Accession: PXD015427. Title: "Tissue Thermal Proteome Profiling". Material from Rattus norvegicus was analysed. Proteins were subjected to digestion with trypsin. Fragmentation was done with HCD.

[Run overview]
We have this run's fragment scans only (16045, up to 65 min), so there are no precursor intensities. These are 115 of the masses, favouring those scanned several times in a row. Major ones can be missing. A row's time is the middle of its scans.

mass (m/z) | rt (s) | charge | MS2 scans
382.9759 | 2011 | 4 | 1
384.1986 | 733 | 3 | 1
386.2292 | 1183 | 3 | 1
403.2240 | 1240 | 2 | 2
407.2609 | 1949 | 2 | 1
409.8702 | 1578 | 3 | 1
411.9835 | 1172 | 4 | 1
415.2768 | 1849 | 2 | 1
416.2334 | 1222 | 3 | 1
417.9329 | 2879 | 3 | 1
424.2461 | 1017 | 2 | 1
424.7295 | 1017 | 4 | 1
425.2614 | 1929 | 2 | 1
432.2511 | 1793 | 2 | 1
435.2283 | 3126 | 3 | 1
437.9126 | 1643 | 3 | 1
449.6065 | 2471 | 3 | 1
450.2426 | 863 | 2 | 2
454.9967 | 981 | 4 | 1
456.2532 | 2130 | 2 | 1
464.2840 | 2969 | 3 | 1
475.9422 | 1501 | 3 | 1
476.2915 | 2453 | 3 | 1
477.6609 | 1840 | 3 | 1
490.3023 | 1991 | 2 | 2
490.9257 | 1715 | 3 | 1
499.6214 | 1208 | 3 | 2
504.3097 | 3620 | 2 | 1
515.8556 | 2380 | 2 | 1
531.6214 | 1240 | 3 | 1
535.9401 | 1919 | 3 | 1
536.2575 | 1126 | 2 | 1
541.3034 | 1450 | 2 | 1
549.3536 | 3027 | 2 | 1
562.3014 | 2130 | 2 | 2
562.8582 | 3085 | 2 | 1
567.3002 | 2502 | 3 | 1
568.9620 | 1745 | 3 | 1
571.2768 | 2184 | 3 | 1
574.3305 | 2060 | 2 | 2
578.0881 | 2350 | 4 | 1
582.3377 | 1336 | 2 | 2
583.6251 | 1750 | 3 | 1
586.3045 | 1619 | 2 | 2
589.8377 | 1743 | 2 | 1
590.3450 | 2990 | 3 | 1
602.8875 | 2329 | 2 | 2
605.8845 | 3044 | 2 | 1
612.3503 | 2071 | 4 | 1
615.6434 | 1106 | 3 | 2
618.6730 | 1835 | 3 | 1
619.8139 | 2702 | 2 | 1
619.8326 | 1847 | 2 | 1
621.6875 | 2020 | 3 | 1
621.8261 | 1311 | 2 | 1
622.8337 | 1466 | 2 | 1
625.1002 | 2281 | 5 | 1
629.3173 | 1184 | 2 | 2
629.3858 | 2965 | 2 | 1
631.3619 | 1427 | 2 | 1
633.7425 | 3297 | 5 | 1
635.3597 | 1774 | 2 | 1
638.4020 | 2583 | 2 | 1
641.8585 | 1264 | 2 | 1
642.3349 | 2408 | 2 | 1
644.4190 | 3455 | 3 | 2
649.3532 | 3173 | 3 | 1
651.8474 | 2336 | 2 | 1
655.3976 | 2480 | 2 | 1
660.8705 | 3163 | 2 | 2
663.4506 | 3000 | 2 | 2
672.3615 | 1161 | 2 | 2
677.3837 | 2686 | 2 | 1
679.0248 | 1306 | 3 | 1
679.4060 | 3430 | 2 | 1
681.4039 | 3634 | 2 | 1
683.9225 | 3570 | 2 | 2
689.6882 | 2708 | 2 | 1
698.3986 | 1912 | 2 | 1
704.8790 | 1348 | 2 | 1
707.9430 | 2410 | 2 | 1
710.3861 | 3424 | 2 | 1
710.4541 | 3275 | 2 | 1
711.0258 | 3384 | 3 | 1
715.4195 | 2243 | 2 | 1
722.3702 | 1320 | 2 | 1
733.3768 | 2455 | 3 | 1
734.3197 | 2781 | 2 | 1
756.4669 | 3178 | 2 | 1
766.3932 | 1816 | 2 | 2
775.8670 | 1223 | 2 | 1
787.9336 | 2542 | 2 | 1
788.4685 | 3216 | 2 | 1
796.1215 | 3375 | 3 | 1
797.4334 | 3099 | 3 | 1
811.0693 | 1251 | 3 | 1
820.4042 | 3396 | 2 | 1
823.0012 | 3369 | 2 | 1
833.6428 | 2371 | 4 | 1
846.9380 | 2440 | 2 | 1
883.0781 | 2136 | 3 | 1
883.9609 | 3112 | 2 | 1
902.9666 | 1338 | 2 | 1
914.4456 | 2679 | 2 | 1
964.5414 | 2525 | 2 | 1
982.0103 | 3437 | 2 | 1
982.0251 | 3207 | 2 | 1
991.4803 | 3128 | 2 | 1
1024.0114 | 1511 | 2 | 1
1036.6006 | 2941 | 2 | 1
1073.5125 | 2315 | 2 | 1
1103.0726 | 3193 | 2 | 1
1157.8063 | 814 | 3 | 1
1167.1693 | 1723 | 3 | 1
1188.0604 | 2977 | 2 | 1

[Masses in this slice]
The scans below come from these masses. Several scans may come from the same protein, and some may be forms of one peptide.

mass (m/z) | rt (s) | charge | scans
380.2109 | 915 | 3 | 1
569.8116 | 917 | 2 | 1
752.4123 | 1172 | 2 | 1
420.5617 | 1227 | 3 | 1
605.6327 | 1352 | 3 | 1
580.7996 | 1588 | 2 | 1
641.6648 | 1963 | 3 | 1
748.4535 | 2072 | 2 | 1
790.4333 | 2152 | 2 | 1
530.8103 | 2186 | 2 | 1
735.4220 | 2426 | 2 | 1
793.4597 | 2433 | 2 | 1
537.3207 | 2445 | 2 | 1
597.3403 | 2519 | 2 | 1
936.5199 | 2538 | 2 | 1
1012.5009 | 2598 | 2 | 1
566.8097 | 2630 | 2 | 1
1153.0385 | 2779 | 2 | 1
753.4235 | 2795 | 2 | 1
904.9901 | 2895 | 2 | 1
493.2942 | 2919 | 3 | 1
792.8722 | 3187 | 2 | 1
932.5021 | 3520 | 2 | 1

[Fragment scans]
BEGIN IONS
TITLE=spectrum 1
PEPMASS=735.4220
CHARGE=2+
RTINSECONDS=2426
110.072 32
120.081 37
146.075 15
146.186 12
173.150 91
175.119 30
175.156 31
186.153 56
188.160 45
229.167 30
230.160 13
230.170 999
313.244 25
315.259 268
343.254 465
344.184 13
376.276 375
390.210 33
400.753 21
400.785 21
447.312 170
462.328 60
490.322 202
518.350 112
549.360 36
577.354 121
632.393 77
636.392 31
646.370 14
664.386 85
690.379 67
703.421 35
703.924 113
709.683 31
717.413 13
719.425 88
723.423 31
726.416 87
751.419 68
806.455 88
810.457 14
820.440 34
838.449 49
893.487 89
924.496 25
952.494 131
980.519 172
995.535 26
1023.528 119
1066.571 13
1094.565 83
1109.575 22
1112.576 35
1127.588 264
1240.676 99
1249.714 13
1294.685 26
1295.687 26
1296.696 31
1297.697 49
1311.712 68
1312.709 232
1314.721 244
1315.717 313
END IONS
Marked peaks: 120.081 imm. F, 230.170 cleaved tag, 315.259 a(1), 343.254 b(1), 376.276 y(1), 447.312 y(2), 462.328 a(2), 490.322 b(2), 518.350 y(3), 549.360 a(3), 577.354 b(3), 632.393 y(4), 636.392 a(4), 646.370 b(4)-H2O, 664.386 b(4), 719.425 y(5), 723.423 a(5), 726.416 p-H2O++, 751.419 b(5), 806.455 y(6), 810.457 a(6), 820.440 b(6)-H2O, 838.449 b(6), 893.487 y(7), 924.496 a(7), 952.494 b(7), 980.519 y(8), 995.535 a(8), 1023.528 b(8), 1066.571 a(9), 1094.565 b(9), 1109.575 y(9)-H2O, 1127.588 y(9)
Putative peptide: [TMT6plex]-LFSSSSNAAK[TMT6plex]
P(correct): 0.99
Lower-ranked matches: none found

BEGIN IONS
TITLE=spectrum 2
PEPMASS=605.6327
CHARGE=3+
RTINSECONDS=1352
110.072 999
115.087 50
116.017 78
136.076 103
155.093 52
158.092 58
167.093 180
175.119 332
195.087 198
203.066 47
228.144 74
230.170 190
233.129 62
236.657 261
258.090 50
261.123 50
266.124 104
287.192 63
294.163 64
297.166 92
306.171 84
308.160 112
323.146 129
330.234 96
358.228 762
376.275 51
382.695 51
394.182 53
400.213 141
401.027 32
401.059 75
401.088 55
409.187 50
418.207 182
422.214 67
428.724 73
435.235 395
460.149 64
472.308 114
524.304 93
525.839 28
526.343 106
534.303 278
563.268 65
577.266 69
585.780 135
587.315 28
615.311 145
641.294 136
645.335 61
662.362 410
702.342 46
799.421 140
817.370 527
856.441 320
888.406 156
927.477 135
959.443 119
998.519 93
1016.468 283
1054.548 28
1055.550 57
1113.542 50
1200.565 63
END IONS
Marked peaks: 110.072 imm. H, 136.076 imm. Y, 158.092 y(1)-NH3, 167.093 internal GH-CO, 175.119 y(1), 195.087 internal GH, 203.066 internal SD, 230.170 cleaved tag, 233.129 internal PY-CO, 258.090 internal PC[Carbamidomethyl], 261.123 internal PY, 266.124 internal HQ, 287.192 b(1), 323.146 internal GHQ, 330.234 a(2), 358.228 b(2), 394.182 internal AGHQ, 400.213 y(6)++, 418.207 y(3)-NH3, 422.214 internal GHQV, 428.724 y(7)++, 435.235 y(3), 460.149 internal PC[Carbamidomethyl]SD, 534.303 y(4), 577.266 b(10)++, 587.315 a(4), 615.311 b(4), 641.294 b(11)++, 645.335 y(5)-NH3, 662.362 y(5), 702.342 b(5), 799.421 y(6), 817.370 b(6), 856.441 y(7), 888.406 b(7), 927.477 y(8), 959.443 b(8), 998.519 y(9), 1016.468 b(9), 1113.542 y(10), 1200.565 y(11)
Putative peptide: [TMT6plex]-GAPC[Carbamidomethyl]SDAAGHQVPYR
P(correct): 0.99
Lower-ranked matches: none found

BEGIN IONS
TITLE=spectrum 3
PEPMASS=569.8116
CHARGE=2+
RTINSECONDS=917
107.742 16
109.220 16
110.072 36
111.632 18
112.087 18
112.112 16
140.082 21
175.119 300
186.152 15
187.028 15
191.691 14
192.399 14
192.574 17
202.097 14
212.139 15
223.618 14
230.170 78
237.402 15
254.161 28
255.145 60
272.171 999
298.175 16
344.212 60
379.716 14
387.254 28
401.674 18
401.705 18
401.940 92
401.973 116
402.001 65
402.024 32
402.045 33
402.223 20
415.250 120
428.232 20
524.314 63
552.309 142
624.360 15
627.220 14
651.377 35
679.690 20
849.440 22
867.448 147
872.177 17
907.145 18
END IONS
Marked peaks: 110.072 imm. H, 112.087 imm. R-NH3, 175.119 y(1), 230.170 cleaved tag, 254.161 y(2)-H2O, 255.145 y(2)-NH3, 272.171 y(2), 344.212 b(1), 387.254 a(2), 415.250 b(2), 524.314 a(3), 552.309 b(3), 651.377 b(4), 849.440 b(6)-H2O, 867.448 b(6)
Putative peptide: [TMT6plex]-NAHVTDPR
P(correct): 0.98
Lower-ranked matches: none found

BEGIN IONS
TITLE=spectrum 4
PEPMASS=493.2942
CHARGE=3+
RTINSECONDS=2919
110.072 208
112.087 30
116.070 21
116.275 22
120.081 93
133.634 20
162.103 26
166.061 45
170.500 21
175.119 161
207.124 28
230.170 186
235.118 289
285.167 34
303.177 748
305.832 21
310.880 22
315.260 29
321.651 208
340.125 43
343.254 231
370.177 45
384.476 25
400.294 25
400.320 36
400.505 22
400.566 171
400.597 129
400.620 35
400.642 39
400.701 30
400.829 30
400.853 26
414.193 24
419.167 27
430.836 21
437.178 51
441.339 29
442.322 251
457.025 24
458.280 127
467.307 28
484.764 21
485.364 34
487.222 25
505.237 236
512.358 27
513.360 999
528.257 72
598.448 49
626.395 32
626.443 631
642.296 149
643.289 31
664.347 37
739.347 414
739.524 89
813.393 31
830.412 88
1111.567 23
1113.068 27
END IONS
Marked peaks: 110.072 imm. H, 112.087 imm. R-NH3, 175.119 y(1), 207.124 internal PH-CO, 230.170 cleaved tag, 235.118 internal PH, 285.167 y(2)-H2O, 303.177 y(2), 315.260 a(1), 321.651 y(5)++, 340.125 internal HSD, 343.254 b(1), 370.177 y(6)++, 437.178 internal PHSD, 442.322 b(2), 485.364 a(3), 487.222 y(4)-H2O, 505.237 y(4), 513.360 b(3), 598.448 a(4), 626.443 b(4), 642.296 y(5), 739.347 y(6), 739.524 b(5)
Putative peptide: [TMT6plex]-LVALIPHSDQR
P(correct): 0.99
Lower-ranked matches: none found

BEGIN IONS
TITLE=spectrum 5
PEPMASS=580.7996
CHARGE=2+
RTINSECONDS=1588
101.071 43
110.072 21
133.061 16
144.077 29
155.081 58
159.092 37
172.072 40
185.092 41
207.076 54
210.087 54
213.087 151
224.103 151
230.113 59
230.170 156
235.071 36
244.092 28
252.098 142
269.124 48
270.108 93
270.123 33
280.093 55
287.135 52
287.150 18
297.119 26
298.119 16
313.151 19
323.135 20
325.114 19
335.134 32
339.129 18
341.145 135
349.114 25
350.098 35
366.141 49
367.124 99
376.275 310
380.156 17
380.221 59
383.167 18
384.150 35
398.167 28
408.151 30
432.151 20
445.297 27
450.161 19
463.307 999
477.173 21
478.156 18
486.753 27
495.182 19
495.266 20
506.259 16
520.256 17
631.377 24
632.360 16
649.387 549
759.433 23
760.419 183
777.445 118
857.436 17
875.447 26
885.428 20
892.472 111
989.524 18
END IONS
Marked peaks: 101.071 imm. Q, 144.077 a(2), 155.081 internal GP, 159.092 imm. W, 172.072 b(2), 185.092 internal PD-CO, 213.087 internal PD, 230.170 cleaved tag, 244.092 internal DQ, 252.098 b(3)-NH3, 269.124 b(3), 270.108 internal GPD, 341.145 internal PDQ, 366.141 b(4)-H2O, 367.124 b(4)-NH3, 376.275 y(1), 380.221 y(4)-H2O++, 384.150 b(4), 398.167 internal GPDQ, 445.297 y(2)-H2O, 463.307 y(2), 486.753 y(6)-NH3++, 495.182 b(5)-NH3, 495.266 y(6)++, 631.377 y(3)-H2O, 632.360 y(3)-NH3, 649.387 y(3), 759.433 y(4)-H2O, 760.419 y(4)-NH3, 777.445 y(4), 875.447 y(5)-NH3, 892.472 y(5), 989.524 y(6)
Putative peptide: NGPDQWSK[TMT6plex]
P(correct): 0.99
Lower-ranked matches: none found

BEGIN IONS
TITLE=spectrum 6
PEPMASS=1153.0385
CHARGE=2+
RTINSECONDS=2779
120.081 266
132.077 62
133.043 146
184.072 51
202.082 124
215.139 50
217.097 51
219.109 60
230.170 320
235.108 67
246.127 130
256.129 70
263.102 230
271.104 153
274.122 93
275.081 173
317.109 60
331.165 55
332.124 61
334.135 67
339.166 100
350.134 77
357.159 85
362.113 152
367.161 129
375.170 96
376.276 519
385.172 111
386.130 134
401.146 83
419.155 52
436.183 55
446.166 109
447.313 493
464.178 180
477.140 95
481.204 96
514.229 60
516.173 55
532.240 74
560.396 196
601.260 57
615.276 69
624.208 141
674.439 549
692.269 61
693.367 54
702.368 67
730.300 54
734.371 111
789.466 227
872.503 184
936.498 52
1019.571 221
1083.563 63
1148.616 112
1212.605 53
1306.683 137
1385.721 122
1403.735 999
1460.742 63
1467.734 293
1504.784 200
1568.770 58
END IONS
Marked peaks: 120.081 imm. F, 133.043 imm. C(cam), 184.072 internal SN-H2O, 202.082 internal SN, 215.139 internal IT, 230.170 cleaved tag, 235.108 a(2), 246.127 internal C[Carbamidomethyl]I-CO, 256.129 internal TPG, 263.102 b(2), 274.122 internal C[Carbamidomethyl]I, 275.081 internal NC[Carbamidomethyl], 317.109 internal DSN, 332.124 b(3)-H2O, 350.134 b(3), 357.159 internal C[Carbamidomethyl]IT-H2O, 362.113 internal SNC[Carbamidomethyl], 375.170 internal C[Carbamidomethyl]IT, 376.276 y(1), 385.172 internal PGTE, 436.183 a(4), 446.166 b(4)-H2O, 447.313 y(2), 464.178 b(4), 477.140 internal DSNC[Carbamidomethyl], 532.240 internal PGTEF, 560.396 y(3), 624.208 b(5), 674.439 y(4), 702.368 y(11)-CH4SO++, 734.371 y(11)++, 789.466 y(5), 872.503 y(6)-CH4SO, 936.498 y(6), 1019.571 y(7)-CH4SO, 1083.563 y(7), 1148.616 y(8)-CH4SO, 1212.605 y(8), 1306.683 y(10)-CH4SO, 1403.735 y(11)-CH4SO, 1467.734 y(11), 1504.784 y(12)-CH4SO, 1568.770 y(12)
Putative peptide: FDSNC[Carbamidomethyl]ITPGTEFM[Oxidation]DNLAK[TMT6plex]
P(correct): 0.99
Lower-ranked matches: none found

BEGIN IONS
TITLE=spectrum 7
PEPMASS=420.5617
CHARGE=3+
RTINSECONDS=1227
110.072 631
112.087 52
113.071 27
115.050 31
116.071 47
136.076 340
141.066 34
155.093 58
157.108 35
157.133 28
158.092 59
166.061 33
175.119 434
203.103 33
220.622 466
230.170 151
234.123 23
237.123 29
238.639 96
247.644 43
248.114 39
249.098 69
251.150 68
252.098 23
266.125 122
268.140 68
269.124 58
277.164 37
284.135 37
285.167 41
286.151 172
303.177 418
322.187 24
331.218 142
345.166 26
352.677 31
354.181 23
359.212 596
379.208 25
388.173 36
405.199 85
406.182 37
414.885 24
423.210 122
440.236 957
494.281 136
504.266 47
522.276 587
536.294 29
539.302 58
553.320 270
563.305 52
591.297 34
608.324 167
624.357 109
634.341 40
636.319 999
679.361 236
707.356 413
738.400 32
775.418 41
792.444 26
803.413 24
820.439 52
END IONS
Marked peaks: 110.072 imm. H, 112.087 imm. R-NH3, 136.076 imm. Y, 157.108 y(1)-H2O, 158.092 y(1)-NH3, 175.119 y(1), 220.622 y(3)++, 230.170 cleaved tag, 251.150 internal LH, 266.125 internal HQ, 277.164 y(4)++, 285.167 y(2)-H2O, 286.151 y(2)-NH3, 303.177 y(2), 322.187 internal ALH, 331.218 a(1), 359.212 b(1), 379.208 internal LHQ, 414.885 p-NH3+++, 423.210 y(3)-NH3, 440.236 y(3), 494.281 a(2), 504.266 b(2)-H2O, 522.276 b(2), 536.294 y(4)-NH3, 553.320 y(4), 608.324 a(3), 624.357 y(5), 636.319 b(3), 679.361 a(4), 707.356 b(4), 738.400 y(6), 792.444 a(5), 803.413 b(5)-NH3, 820.439 b(5)
Putative peptide: [TMT6plex]-EYNALHQR
P(correct): 0.99
Lower-ranked matches: none found

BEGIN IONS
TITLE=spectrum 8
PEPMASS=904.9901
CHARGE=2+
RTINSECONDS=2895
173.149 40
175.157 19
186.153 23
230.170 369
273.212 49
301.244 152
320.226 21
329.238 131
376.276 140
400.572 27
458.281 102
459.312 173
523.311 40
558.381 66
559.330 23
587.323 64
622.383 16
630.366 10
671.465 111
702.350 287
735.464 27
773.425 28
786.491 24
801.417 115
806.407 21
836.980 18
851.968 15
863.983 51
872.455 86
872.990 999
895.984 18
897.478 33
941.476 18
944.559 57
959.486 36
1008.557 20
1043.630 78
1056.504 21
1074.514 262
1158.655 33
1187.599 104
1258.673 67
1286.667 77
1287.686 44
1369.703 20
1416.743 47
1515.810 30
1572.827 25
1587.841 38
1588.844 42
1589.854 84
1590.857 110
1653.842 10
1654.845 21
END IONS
Marked peaks: 230.170 cleaved tag, 301.244 a(1), 329.238 b(1), 376.276 y(1), 458.281 b(2), 459.312 y(2)-CH4SO, 523.311 y(2), 558.381 y(3)-CH4SO, 559.330 a(3), 587.323 b(3), 622.383 y(3), 671.465 y(4)-CH4SO, 702.350 b(4), 735.464 y(4), 773.425 a(5), 786.491 y(5)-CH4SO, 801.417 b(5), 872.455 b(6), 872.990 p-CH4SO++, 895.984 p-H2O++, 941.476 b(7)-H2O, 944.559 y(7)-CH4SO, 959.486 b(7), 1008.557 y(7), 1043.630 y(8)-CH4SO, 1056.504 b(8)-H2O, 1074.514 b(8), 1158.655 y(9)-CH4SO, 1187.599 b(9), 1258.673 a(10), 1286.667 b(10), 1369.703 b(11)-CH4SO, 1416.743 y(11)-CH4SO
Putative peptide: [TMT6plex]-VEEDVASDLVM[Oxidation]K[TMT6plex]
P(correct): 0.99
Lower-ranked matches: none found

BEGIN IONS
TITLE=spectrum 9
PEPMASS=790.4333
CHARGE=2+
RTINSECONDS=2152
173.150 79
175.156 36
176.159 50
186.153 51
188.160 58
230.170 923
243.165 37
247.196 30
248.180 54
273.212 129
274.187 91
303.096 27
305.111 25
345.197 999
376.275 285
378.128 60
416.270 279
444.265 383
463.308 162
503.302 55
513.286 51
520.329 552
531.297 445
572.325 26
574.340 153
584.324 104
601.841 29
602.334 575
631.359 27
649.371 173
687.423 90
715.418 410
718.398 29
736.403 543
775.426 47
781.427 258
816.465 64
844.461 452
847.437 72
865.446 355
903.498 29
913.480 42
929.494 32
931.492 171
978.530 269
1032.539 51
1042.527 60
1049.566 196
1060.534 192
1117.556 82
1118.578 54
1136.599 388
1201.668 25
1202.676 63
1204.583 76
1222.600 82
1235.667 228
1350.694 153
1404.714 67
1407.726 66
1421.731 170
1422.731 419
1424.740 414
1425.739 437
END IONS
Marked peaks: 230.170 cleaved tag, 345.197 b(1), 376.275 y(1), 416.270 a(2), 444.265 b(2), 463.308 y(2), 503.302 a(3), 513.286 b(3)-H2O, 520.329 y(3), 531.297 b(3), 574.340 a(4), 584.324 b(4)-H2O, 602.334 b(4), 631.359 y(4)-H2O, 649.371 y(4), 687.423 a(5), 715.418 b(5), 718.398 y(5)-H2O, 736.403 y(5), 781.427 p-H2O++, 816.465 a(6), 844.461 b(6), 847.437 y(6)-H2O, 865.446 y(6), 903.498 a(7), 913.480 b(7)-H2O, 931.492 b(7), 978.530 y(7), 1032.539 y(8)-NH3, 1042.527 b(8)-H2O, 1049.566 y(8), 1060.534 b(8), 1117.556 b(9), 1118.578 y(9)-H2O, 1136.599 y(9), 1204.583 b(10), 1235.667 y(10)
Putative peptide: [TMT6plex]-DVSALESEGSK[TMT6plex]
P(correct): 0.99
Lower-ranked matches: none found

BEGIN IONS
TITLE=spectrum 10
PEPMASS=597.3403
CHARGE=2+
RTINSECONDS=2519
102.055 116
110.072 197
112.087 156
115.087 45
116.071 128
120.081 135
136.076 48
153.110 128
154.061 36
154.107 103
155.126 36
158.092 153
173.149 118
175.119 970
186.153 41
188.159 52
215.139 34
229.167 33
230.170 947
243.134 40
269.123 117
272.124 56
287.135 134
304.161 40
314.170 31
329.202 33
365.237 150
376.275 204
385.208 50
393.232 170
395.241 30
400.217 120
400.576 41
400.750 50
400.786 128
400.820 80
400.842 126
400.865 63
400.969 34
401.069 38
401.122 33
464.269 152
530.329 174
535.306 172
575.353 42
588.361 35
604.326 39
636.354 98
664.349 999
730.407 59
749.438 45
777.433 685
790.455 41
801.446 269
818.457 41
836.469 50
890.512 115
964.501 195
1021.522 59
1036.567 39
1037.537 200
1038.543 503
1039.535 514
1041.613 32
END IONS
Marked peaks: 102.055 imm. E, 112.087 imm. R-NH3, 136.076 imm. Y, 158.092 y(1)-NH3, 175.119 y(1), 215.139 internal EL-CO, 230.170 cleaved tag, 243.134 internal EL, 272.124 internal AAE, 287.135 y(2)-NH3, 304.161 y(2), 314.170 internal AEL, 365.237 a(1), 385.208 internal AAEL, 393.232 b(1), 400.217 y(3)-NH3, 464.269 b(2), 530.329 y(4), 535.306 b(3), 636.354 a(4), 664.349 b(4), 730.407 y(6), 749.438 a(5), 777.433 b(5), 801.446 y(7), 890.512 b(6)
Putative peptide: [TMT6plex]-YAAELIER
P(correct): 0.99
Lower-ranked matches: none found

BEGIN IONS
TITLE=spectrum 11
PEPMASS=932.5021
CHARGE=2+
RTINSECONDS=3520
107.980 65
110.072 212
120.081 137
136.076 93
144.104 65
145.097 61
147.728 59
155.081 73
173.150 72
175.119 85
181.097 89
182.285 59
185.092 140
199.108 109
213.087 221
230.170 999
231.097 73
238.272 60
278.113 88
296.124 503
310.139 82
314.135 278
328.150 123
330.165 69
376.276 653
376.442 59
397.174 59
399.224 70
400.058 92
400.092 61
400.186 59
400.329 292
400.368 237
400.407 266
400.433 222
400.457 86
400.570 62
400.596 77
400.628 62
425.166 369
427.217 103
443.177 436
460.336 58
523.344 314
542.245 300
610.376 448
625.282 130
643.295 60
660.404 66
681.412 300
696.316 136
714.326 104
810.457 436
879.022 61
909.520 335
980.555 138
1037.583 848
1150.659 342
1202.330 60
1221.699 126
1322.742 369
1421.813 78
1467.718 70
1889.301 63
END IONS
Marked peaks: 120.081 imm. F, 181.097 internal PT-H2O, 185.092 a(2), 199.108 internal PT, 213.087 b(2), 230.170 cleaved tag, 231.097 internal TE, 296.124 b(3)-H2O, 310.139 internal PTE-H2O, 314.135 b(3), 328.150 internal PTE, 330.165 internal TEV, 376.276 y(1), 425.166 b(4)-H2O, 427.217 internal PTEV, 443.177 b(4), 523.344 y(2), 542.245 b(5), 610.376 y(3), 625.282 b(6)-H2O, 643.295 b(6), 681.412 y(4), 696.316 b(7)-H2O, 714.326 b(7), 810.457 y(5), 909.520 y(6), 980.555 y(7), 1037.583 y(8), 1150.659 y(9), 1221.699 y(10), 1322.742 y(11), 1421.813 y(12)
Putative peptide: DPTEVTAIGAVEASFK[TMT6plex]
P(correct): 0.99
Lower-ranked matches: none found

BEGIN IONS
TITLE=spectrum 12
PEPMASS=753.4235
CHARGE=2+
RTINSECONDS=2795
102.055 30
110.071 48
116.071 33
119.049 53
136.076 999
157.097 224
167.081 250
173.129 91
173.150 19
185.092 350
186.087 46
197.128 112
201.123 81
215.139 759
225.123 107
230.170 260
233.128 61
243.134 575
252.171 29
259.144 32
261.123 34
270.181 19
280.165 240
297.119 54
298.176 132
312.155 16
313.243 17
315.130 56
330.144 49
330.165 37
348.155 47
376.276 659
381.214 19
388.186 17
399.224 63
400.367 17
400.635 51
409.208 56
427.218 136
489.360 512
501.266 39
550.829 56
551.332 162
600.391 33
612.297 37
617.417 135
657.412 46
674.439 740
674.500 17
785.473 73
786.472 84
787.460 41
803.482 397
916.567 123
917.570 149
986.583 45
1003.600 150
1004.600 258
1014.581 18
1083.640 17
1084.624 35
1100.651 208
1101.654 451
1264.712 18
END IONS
Marked peaks: 102.055 a(1), 136.076 imm. Y, 157.097 internal PS-CO, 167.081 internal PS-H2O, 173.129 internal SL-CO, 185.092 internal PS, 186.087 internal GQ, 201.123 internal SL, 215.139 a(2), 225.123 b(2)-H2O, 230.170 cleaved tag, 233.128 internal YP-CO, 243.134 b(2), 261.123 internal YP, 280.165 internal PSL-H2O, 297.119 internal EGQ-H2O, 298.176 internal PSL, 312.155 internal SLE-H2O, 315.130 internal EGQ, 330.144 internal YPS-H2O, 330.165 internal SLE, 348.155 internal YPS, 376.276 y(1), 388.186 b(3)-H2O, 427.218 internal PSLE, 489.360 y(2), 550.829 y(8)++, 600.391 y(3)-NH3, 612.297 internal PSLEGQ, 617.417 y(3), 657.412 y(4)-NH3, 674.439 y(4), 785.473 y(5)-H2O, 803.482 y(5), 916.567 y(6), 1003.600 y(7), 1100.651 y(8)
Putative peptide: ELYPSLEGQLK[TMT6plex]
P(correct): 0.99
Lower-ranked matches: none found

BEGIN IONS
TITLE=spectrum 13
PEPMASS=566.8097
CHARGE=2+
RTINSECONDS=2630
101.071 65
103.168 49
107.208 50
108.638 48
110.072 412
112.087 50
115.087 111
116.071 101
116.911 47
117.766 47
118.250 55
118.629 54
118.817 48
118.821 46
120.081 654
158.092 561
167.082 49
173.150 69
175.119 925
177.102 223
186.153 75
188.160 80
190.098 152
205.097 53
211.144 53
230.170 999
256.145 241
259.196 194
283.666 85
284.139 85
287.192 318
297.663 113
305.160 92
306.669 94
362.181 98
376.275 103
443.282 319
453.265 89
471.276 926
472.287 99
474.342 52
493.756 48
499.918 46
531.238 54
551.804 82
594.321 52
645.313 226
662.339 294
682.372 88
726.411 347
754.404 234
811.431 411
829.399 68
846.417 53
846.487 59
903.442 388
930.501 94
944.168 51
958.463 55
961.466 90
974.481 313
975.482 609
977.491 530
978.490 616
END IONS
Marked peaks: 112.087 imm. R-NH3, 120.081 imm. F, 158.092 y(1)-NH3, 175.119 y(1), 177.102 internal GF-CO, 205.097 internal GF, 230.170 cleaved tag, 256.145 internal PW-CO, 259.196 a(1), 284.139 internal PW, 287.192 b(1), 305.160 y(2)-NH3, 362.181 y(3)-NH3, 443.282 a(3), 453.265 b(3)-H2O, 471.276 b(3), 645.313 y(5)-NH3, 662.339 y(5), 726.411 a(5), 754.404 b(5), 811.431 b(6), 829.399 y(7)-NH3, 846.417 y(7)
Putative peptide: [TMT6plex]-GPSPWGFR
P(correct): 0.90
Lower-ranked matches: none found

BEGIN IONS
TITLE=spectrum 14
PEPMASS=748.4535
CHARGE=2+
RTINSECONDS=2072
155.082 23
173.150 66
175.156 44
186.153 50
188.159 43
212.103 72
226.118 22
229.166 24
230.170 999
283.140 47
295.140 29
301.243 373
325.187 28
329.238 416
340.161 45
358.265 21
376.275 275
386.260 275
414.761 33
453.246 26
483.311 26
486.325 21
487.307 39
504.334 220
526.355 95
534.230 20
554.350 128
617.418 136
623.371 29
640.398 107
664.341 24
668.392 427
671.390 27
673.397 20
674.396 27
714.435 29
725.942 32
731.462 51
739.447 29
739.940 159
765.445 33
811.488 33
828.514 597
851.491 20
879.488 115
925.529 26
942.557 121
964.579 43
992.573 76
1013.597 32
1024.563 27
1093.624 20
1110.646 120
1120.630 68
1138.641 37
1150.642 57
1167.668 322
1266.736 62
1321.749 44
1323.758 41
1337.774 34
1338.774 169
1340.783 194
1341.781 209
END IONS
Marked peaks: 155.082 internal GP, 212.103 internal NP, 226.118 internal GPA, 230.170 cleaved tag, 283.140 internal PAN, 301.243 a(1), 325.187 internal PNL, 329.238 b(1), 340.161 internal GPAN, 358.265 a(2), 376.275 y(1), 386.260 b(2), 414.761 y(5)++, 453.246 internal PNLQ, 483.311 b(3), 486.325 y(2)-H2O, 487.307 y(2)-NH3, 504.334 y(2), 526.355 a(4), 554.350 b(4), 617.418 y(3), 640.398 a(5), 668.392 b(5), 714.435 y(4)-NH3, 731.462 y(4), 739.447 p-H2O++, 739.940 p-NH3++, 765.445 b(6), 811.488 y(5)-NH3, 828.514 y(5), 851.491 a(7), 879.488 b(7), 925.529 y(6)-NH3, 942.557 y(6), 964.579 a(8), 992.573 b(8), 1013.597 y(7), 1093.624 y(8)-NH3, 1110.646 y(8), 1120.630 b(9), 1150.642 y(9)-NH3, 1167.668 y(9)
Putative peptide: [TMT6plex]-VGPANPNLQK[TMT6plex]
P(correct): 0.99
Lower-ranked matches: none found

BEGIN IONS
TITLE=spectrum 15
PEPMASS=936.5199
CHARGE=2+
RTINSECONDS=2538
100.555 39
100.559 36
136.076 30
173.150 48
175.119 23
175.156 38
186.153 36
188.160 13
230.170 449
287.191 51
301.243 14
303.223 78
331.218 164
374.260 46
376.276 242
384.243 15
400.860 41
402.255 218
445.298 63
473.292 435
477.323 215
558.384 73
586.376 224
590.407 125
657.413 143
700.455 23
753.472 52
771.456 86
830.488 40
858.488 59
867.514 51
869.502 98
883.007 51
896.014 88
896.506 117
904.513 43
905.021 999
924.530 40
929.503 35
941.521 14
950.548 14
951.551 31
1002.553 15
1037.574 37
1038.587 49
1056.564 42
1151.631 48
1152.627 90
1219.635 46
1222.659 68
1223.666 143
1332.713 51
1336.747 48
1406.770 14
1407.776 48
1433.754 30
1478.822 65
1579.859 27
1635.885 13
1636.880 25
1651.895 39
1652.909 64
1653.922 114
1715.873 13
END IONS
Marked peaks: 136.076 imm. Y, 230.170 cleaved tag, 303.223 a(1), 331.218 b(1), 374.260 a(2), 376.276 y(1), 384.243 b(2)-H2O, 402.255 b(2), 445.298 a(3), 473.292 b(3), 477.323 y(2), 558.384 a(4), 586.376 b(4), 590.407 y(3), 657.413 b(5), 753.472 y(4), 771.456 b(6), 830.488 a(7), 858.488 b(7), 867.514 y(5), 904.513 p-CH4SO++, 941.521 b(8)-CH4SO, 950.548 y(6)-CH4SO, 1151.631 y(8)-CH4SO, 1222.659 y(9)-CH4SO
Putative peptide: [TMT6plex]-TAAIANSM[Oxidation]NYLTK[TMT6plex]
P(correct): 0.99
Lower-ranked matches: none found

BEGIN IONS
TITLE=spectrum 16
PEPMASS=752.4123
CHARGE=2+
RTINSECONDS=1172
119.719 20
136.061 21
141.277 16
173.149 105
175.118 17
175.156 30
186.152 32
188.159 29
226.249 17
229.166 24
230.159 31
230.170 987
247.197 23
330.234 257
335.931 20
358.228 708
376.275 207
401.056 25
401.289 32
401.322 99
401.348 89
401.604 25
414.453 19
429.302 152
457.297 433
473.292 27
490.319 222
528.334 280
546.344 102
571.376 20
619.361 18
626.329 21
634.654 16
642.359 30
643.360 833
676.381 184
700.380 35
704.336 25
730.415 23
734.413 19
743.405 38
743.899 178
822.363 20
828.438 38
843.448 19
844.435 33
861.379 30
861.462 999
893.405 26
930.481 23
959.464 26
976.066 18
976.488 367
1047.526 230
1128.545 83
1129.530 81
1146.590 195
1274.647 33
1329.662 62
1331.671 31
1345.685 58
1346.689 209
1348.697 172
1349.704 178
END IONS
Marked peaks: 230.170 cleaved tag, 330.234 a(1), 358.228 b(1), 376.275 y(1), 429.302 a(2), 457.297 b(2), 473.292 y(2)-NH3, 490.319 y(2), 528.334 b(3), 619.361 y(3), 626.329 b(4)-NH3, 643.360 b(4), 676.381 y(4), 700.380 b(5), 743.405 p-H2O++, 743.899 p-NH3++, 828.438 b(6), 843.448 y(6)-H2O, 844.435 y(6)-NH3, 861.462 y(6), 959.464 y(7)-NH3, 976.488 y(7), 1047.526 y(8), 1128.545 b(9), 1146.590 y(9)
Putative peptide: [TMT6plex]-QVAN[Deamidated]GQGENK[TMT6plex]
P(correct): 0.99
Lower-ranked matches: none found

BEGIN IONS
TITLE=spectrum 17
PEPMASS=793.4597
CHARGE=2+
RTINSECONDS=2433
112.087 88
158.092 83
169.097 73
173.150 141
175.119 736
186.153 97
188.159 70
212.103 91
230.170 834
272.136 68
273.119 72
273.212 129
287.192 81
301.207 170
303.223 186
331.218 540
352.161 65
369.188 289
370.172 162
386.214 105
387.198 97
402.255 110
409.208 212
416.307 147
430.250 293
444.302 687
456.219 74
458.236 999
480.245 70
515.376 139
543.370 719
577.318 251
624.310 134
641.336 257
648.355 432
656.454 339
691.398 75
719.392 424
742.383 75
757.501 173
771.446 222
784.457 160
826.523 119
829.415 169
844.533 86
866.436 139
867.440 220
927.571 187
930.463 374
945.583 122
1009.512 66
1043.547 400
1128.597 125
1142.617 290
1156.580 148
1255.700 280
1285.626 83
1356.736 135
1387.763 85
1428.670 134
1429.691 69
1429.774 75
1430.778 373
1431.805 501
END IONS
Marked peaks: 112.087 imm. R-NH3, 158.092 y(1)-NH3, 169.097 internal PA, 175.119 y(1), 212.103 internal PN, 230.170 cleaved tag, 272.136 y(2)-NH3, 303.223 a(1), 331.218 b(1), 369.188 y(3)-NH3, 370.172 internal ASPN, 386.214 y(3), 416.307 a(2), 444.302 b(2), 456.219 y(4)-NH3, 515.376 a(3), 543.370 b(3), 624.310 y(6)-NH3, 641.336 y(6), 656.454 b(4), 742.383 y(7), 757.501 b(5), 784.457 p-H2O++, 826.523 b(6)-H2O, 829.415 y(8), 844.533 b(6), 927.571 b(7)-H2O, 930.463 y(9), 945.583 b(7), 1043.547 y(10), 1142.617 y(11), 1255.700 y(12)
Putative peptide: [TMT6plex]-TLVITSTPASPNR
P(correct): 0.99
Lower-ranked matches: none found
Probably mixed in: [TMT6plex]-AEFAAPPVDAPDR, charge 2, m/z 792.91; its peaks: 387.198 y(3), 430.250 b(2), 458.236 y(4), 577.318 b(3), 648.355 b(4), 719.392 b(5), 866.436 y(8)

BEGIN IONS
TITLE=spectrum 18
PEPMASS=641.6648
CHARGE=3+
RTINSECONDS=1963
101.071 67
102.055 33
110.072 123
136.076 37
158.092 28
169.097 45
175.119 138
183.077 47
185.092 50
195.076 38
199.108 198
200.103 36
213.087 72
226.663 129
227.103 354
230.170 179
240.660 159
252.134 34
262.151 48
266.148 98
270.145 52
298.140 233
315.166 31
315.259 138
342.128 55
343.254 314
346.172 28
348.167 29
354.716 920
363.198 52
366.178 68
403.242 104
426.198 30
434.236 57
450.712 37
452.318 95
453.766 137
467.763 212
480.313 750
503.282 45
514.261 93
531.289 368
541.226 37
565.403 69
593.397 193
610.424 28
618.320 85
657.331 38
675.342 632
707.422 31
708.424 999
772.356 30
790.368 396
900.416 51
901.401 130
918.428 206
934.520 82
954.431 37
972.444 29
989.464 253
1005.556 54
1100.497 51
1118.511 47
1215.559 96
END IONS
Marked peaks: 101.071 imm. Q, 102.055 imm. E, 110.072 imm. H, 158.092 y(1)-NH3, 169.097 internal PA, 175.119 y(1), 185.092 internal SP, 199.108 internal PE-CO, 200.103 internal AQ, 213.087 internal DP, 227.103 internal PE, 230.170 cleaved tag, 240.660 b(2)++, 252.134 internal PAT-H2O, 262.151 y(2), 266.148 y(5)++, 270.145 internal PAT, 298.140 internal PEA, 315.259 a(1), 342.128 internal DPE, 343.254 b(1), 346.172 y(3)-NH3, 354.716 b(4)++, 363.198 y(3), 366.178 internal HID, 403.242 b(5)++, 426.198 internal PEAQ, 434.236 y(4), 450.712 y(9)-H2O++, 452.318 a(2), 467.763 b(6)++, 480.313 b(2), 503.282 b(7)++, 514.261 y(5)-NH3, 531.289 y(5), 541.226 internal PEAQD, 565.403 a(3), 593.397 b(3), 618.320 y(6), 657.331 y(7)-H2O, 675.342 y(7), 708.424 b(4), 772.356 y(8)-H2O, 790.368 y(8), 900.416 y(9)-H2O, 901.401 y(9)-NH3, 918.428 y(9), 934.520 b(6), 972.444 y(10)-NH3, 989.464 y(10), 1005.556 b(7), 1100.497 y(11)-H2O, 1118.511 y(11), 1215.559 y(12)
Putative peptide: [TMT6plex]-IHIDPEAQDGSPATSR
P(correct): 0.99
Lower-ranked matches: none found

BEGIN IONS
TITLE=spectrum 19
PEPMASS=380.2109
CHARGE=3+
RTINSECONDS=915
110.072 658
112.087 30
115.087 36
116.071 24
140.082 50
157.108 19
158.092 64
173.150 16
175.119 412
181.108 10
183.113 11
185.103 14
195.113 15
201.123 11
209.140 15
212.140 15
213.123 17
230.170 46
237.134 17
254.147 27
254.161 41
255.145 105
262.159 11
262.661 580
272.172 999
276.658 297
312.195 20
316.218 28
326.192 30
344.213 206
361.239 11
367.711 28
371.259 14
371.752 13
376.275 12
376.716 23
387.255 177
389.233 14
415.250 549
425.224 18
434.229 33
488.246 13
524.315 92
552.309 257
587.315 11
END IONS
The same neutral mass as scan 3, in a different charge state and at about the same time. The peaks in common include that scan's b(1), b(2), b(3), y(1) and y(2).
Marked peaks: 110.072 imm. H, 112.087 imm. R-NH3, 157.108 y(1)-H2O, 158.092 y(1)-NH3, 175.119 y(1), 183.113 internal VT-H2O, 201.123 internal VT, 209.140 internal HV-CO, 230.170 cleaved tag, 237.134 internal HV, 254.161 y(2)-H2O, 255.145 y(2)-NH3, 272.172 y(2), 276.658 b(3)++, 316.218 a(1), 326.192 b(4)++, 344.213 b(1), 367.711 b(5)-H2O++, 376.716 b(5)++, 387.255 a(2), 415.250 b(2), 425.224 b(6)-H2O++, 434.229 b(6)++, 488.246 y(4), 524.315 a(3), 552.309 b(3), 587.315 y(5)
Putative peptide: [TMT6plex]-NAHVTDPR
P(correct): 0.99
Lower-ranked matches: none found

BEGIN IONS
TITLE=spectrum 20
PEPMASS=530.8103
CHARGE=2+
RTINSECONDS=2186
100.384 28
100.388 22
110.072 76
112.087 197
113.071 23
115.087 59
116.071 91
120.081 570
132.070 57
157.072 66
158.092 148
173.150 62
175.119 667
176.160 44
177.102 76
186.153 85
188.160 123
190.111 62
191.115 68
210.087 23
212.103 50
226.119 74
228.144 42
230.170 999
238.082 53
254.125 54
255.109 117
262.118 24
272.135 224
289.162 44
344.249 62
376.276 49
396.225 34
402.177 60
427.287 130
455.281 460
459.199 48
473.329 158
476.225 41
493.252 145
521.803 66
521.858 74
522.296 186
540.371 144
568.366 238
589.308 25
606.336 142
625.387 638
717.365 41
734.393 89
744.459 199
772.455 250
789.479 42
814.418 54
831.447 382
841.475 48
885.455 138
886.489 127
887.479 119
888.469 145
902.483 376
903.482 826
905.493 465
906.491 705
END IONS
Marked peaks: 112.087 imm. R-NH3, 120.081 imm. F, 158.092 y(1)-NH3, 175.119 y(1), 230.170 cleaved tag, 262.118 internal FN, 272.135 y(2)-NH3, 289.162 y(2), 427.287 a(2), 455.281 b(2), 476.225 y(4)-NH3, 493.252 y(4), 521.803 p-H2O++, 522.296 p-NH3++, 540.371 a(3), 568.366 b(3), 589.308 y(5)-NH3, 606.336 y(5), 625.387 b(4), 717.365 y(6)-NH3, 734.393 y(6), 744.459 a(5), 772.455 b(5)
Putative peptide: [TMT6plex]-PQLGFNR
P(correct): 0.99
Lower-ranked matches: none found

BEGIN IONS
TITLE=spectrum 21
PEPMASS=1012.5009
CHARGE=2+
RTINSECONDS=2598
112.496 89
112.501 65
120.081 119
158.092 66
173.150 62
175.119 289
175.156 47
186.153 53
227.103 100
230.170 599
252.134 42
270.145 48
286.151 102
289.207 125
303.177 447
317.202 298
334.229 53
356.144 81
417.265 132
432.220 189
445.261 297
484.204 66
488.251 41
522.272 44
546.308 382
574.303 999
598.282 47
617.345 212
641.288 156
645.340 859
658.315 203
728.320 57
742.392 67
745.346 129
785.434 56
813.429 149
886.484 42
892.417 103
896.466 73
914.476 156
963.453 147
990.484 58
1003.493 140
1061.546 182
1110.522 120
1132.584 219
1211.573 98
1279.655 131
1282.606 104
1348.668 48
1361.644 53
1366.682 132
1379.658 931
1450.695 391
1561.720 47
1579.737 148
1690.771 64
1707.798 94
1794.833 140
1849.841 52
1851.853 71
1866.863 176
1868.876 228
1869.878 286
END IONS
Marked peaks: 120.081 imm. F, 158.092 y(1)-NH3, 175.119 y(1), 227.103 internal PE, 230.170 cleaved tag, 252.134 internal PAT-H2O, 270.145 internal PAT, 286.151 y(2)-NH3, 289.207 a(1), 303.177 y(2), 317.202 b(1), 356.144 internal PEE, 417.265 a(2), 432.220 y(3), 445.261 b(2), 484.204 internal PEEQ, 488.251 internal PATFA, 546.308 a(3), 574.303 b(3), 617.345 a(4), 641.288 y(5)-NH3, 645.340 b(4), 658.315 y(5), 728.320 y(6)-NH3, 742.392 b(5), 745.346 y(6), 785.434 a(6), 813.429 b(6), 886.484 a(7), 892.417 y(7), 896.466 b(7)-H2O, 914.476 b(7), 963.453 y(8), 1003.493 p-H2O++, 1061.546 b(8), 1110.522 y(9), 1132.584 b(9), 1211.573 y(10), 1279.655 b(10), 1282.606 y(11), 1348.668 b(11)-H2O, 1361.644 y(12)-H2O, 1366.682 b(11), 1379.658 y(12), 1450.695 y(13), 1561.720 y(14)-H2O, 1579.737 y(14), 1690.771 y(15)-NH3, 1707.798 y(15)
Putative peptide: [TMT6plex]-SQEAPATFAFSPEEQR
P(correct): 0.99
Lower-ranked matches: none found

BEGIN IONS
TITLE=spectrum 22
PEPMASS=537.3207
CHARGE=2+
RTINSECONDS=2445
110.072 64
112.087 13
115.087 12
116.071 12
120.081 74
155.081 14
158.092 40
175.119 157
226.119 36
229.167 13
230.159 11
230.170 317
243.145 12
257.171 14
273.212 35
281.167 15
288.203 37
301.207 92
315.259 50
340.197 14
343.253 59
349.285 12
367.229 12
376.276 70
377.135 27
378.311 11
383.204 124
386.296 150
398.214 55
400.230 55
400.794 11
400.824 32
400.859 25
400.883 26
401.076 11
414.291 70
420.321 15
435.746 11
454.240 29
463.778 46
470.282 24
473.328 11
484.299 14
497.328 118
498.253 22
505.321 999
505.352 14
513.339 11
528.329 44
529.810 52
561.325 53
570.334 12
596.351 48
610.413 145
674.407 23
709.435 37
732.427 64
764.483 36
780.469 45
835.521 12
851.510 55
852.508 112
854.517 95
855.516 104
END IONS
Marked peaks: 112.087 imm. R-NH3, 158.092 y(1)-NH3, 175.119 y(1), 230.170 cleaved tag, 273.212 a(1), 301.207 b(1), 383.204 y(4)-NH3, 386.296 a(2), 400.230 y(4), 414.291 b(2), 497.328 b(3)-CH4SO, 505.321 p-CH4SO++, 561.325 b(3), 596.351 y(6)-CH4SO, 610.413 b(4)-CH4SO, 674.407 b(4), 709.435 y(7)-CH4SO, 764.483 b(6)-CH4SO, 835.521 b(7)-CH4SO
Putative peptide: [TMT6plex]-AIM[Oxidation]LPGAR
P(correct): 0.98
Lower-ranked matches: none found

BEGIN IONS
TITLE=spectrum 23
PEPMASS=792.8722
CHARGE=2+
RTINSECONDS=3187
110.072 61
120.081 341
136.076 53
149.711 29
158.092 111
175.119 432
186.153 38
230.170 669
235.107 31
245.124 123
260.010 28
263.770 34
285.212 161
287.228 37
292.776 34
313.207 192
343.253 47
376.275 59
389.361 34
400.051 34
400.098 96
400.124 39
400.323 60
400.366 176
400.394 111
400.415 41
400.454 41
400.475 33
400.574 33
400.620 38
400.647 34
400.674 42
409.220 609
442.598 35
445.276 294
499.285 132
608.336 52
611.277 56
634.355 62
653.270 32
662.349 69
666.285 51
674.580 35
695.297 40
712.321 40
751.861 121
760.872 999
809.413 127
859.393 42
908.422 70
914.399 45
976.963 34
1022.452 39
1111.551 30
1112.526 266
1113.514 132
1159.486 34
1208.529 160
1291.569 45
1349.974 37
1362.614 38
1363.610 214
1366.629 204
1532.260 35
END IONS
Marked peaks: 120.081 imm. F, 136.076 imm. Y, 158.092 y(1)-NH3, 175.119 y(1), 230.170 cleaved tag, 245.124 y(2)-NH3, 409.220 y(3), 499.285 b(2)-CH4SO, 611.277 y(5), 662.349 b(3)-CH4SO, 695.297 y(6)-NH3, 712.321 y(6), 760.872 p-CH4SO++, 809.413 b(4)-CH4SO, 859.393 y(7), 1022.452 y(8), 1112.526 b(7)-CH4SO, 1208.529 y(9)
Putative peptide: [TMT6plex]-M[Oxidation]WYFTSDFSR
P(correct): 0.99
Lower-ranked matches: none found

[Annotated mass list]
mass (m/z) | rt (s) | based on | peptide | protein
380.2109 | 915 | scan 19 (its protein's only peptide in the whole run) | [TMT6plex]-NAHVTDPR | Ndufa6 (rests on one peptide)
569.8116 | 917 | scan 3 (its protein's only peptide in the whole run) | [TMT6plex]-NAHVTDPR | Ndufa6 (rests on one peptide)
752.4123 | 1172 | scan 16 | [TMT6plex]-QVAN[Deamidated]GQGENK[TMT6plex] | Spag9
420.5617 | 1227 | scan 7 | [TMT6plex]-EYNALHQR | Spag9
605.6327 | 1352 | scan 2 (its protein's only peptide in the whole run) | [TMT6plex]-GAPC[Carbamidomethyl]SDAAGHQVPYR | Ctbs (rests on one peptide)
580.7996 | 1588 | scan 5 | NGPDQWSK[TMT6plex] | Ca1
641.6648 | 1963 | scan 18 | [TMT6plex]-IHIDPEAQDGSPATSR | Pdlim4
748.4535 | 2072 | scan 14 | [TMT6plex]-VGPANPNLQK[TMT6plex] | Ca1
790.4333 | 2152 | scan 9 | [TMT6plex]-DVSALESEGSK[TMT6plex] | Spag9
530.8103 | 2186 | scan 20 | [TMT6plex]-PQLGFNR | Xrn2
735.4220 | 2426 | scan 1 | [TMT6plex]-LFSSSSNAAK[TMT6plex] | Spag9
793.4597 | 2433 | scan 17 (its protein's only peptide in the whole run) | [TMT6plex]-TLVITSTPASPNR | Rab3il1 (rests on one peptide)
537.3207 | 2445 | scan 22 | [TMT6plex]-AIM[Oxidation]LPGAR | Xrn2
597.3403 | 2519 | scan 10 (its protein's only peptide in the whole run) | [TMT6plex]-YAAELIER | Dcaf1 (rests on one peptide)
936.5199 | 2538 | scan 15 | [TMT6plex]-TAAIANSM[Oxidation]NYLTK[TMT6plex] | Uggt1
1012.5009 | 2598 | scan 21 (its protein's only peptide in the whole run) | [TMT6plex]-SQEAPATFAFSPEEQR | Cemip2 (rests on one peptide)
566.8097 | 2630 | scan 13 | [TMT6plex]-GPSPWGFR | Pdlim4
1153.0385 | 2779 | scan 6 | FDSNC[Carbamidomethyl]ITPGTEFM[Oxidation]DNLAK[TMT6plex] | Xrn2
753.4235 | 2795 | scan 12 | ELYPSLEGQLK[TMT6plex] | Uggt1
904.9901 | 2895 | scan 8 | [TMT6plex]-VEEDVASDLVM[Oxidation]K[TMT6plex] | Uggt1
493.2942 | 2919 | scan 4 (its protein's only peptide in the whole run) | [TMT6plex]-LVALIPHSDQR | Tmem106c (rests on one peptide)
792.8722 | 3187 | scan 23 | [TMT6plex]-M[Oxidation]WYFTSDFSR | Tmlhe
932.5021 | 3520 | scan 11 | DPTEVTAIGAVEASFK[TMT6plex] | Pklr

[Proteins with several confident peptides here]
- Scans 1, 7, 9 and 16: 4 peptides of C-Jun-amino-terminal kinase-interacting protein 4 (Spag9, A0A0G2K6E8). These scans cover residues 155-162, 563-572, 660-669 and 719-729 of its 1352 residues.
- Scans 5 and 14: 2 peptides of Carbonic anhydrase 1 (Ca1, B0BNN3). These scans cover residues 12-19 and 151-160 of its 261 residues.
- Scans 6, 20 and 22: 3 peptides of 5'-3' exoribonuclease (Xrn2, A6K799). These scans cover residues 155-172, 768-775 and 797-803 of its 951 residues.
- Scans 8, 12 and 15: 3 peptides of UDP-glucose:glycoprotein glucosyltransferase 1 (Uggt1, Q9JLA3). These scans cover residues 292-302, 732-744 and 938-949 of its 1551 residues.
- Scans 13 and 18: 2 peptides of PDZ and LIM domain protein 4 (Pdlim4, P36202). These scans cover residues 9-16 and 101-116 of its 330 residues.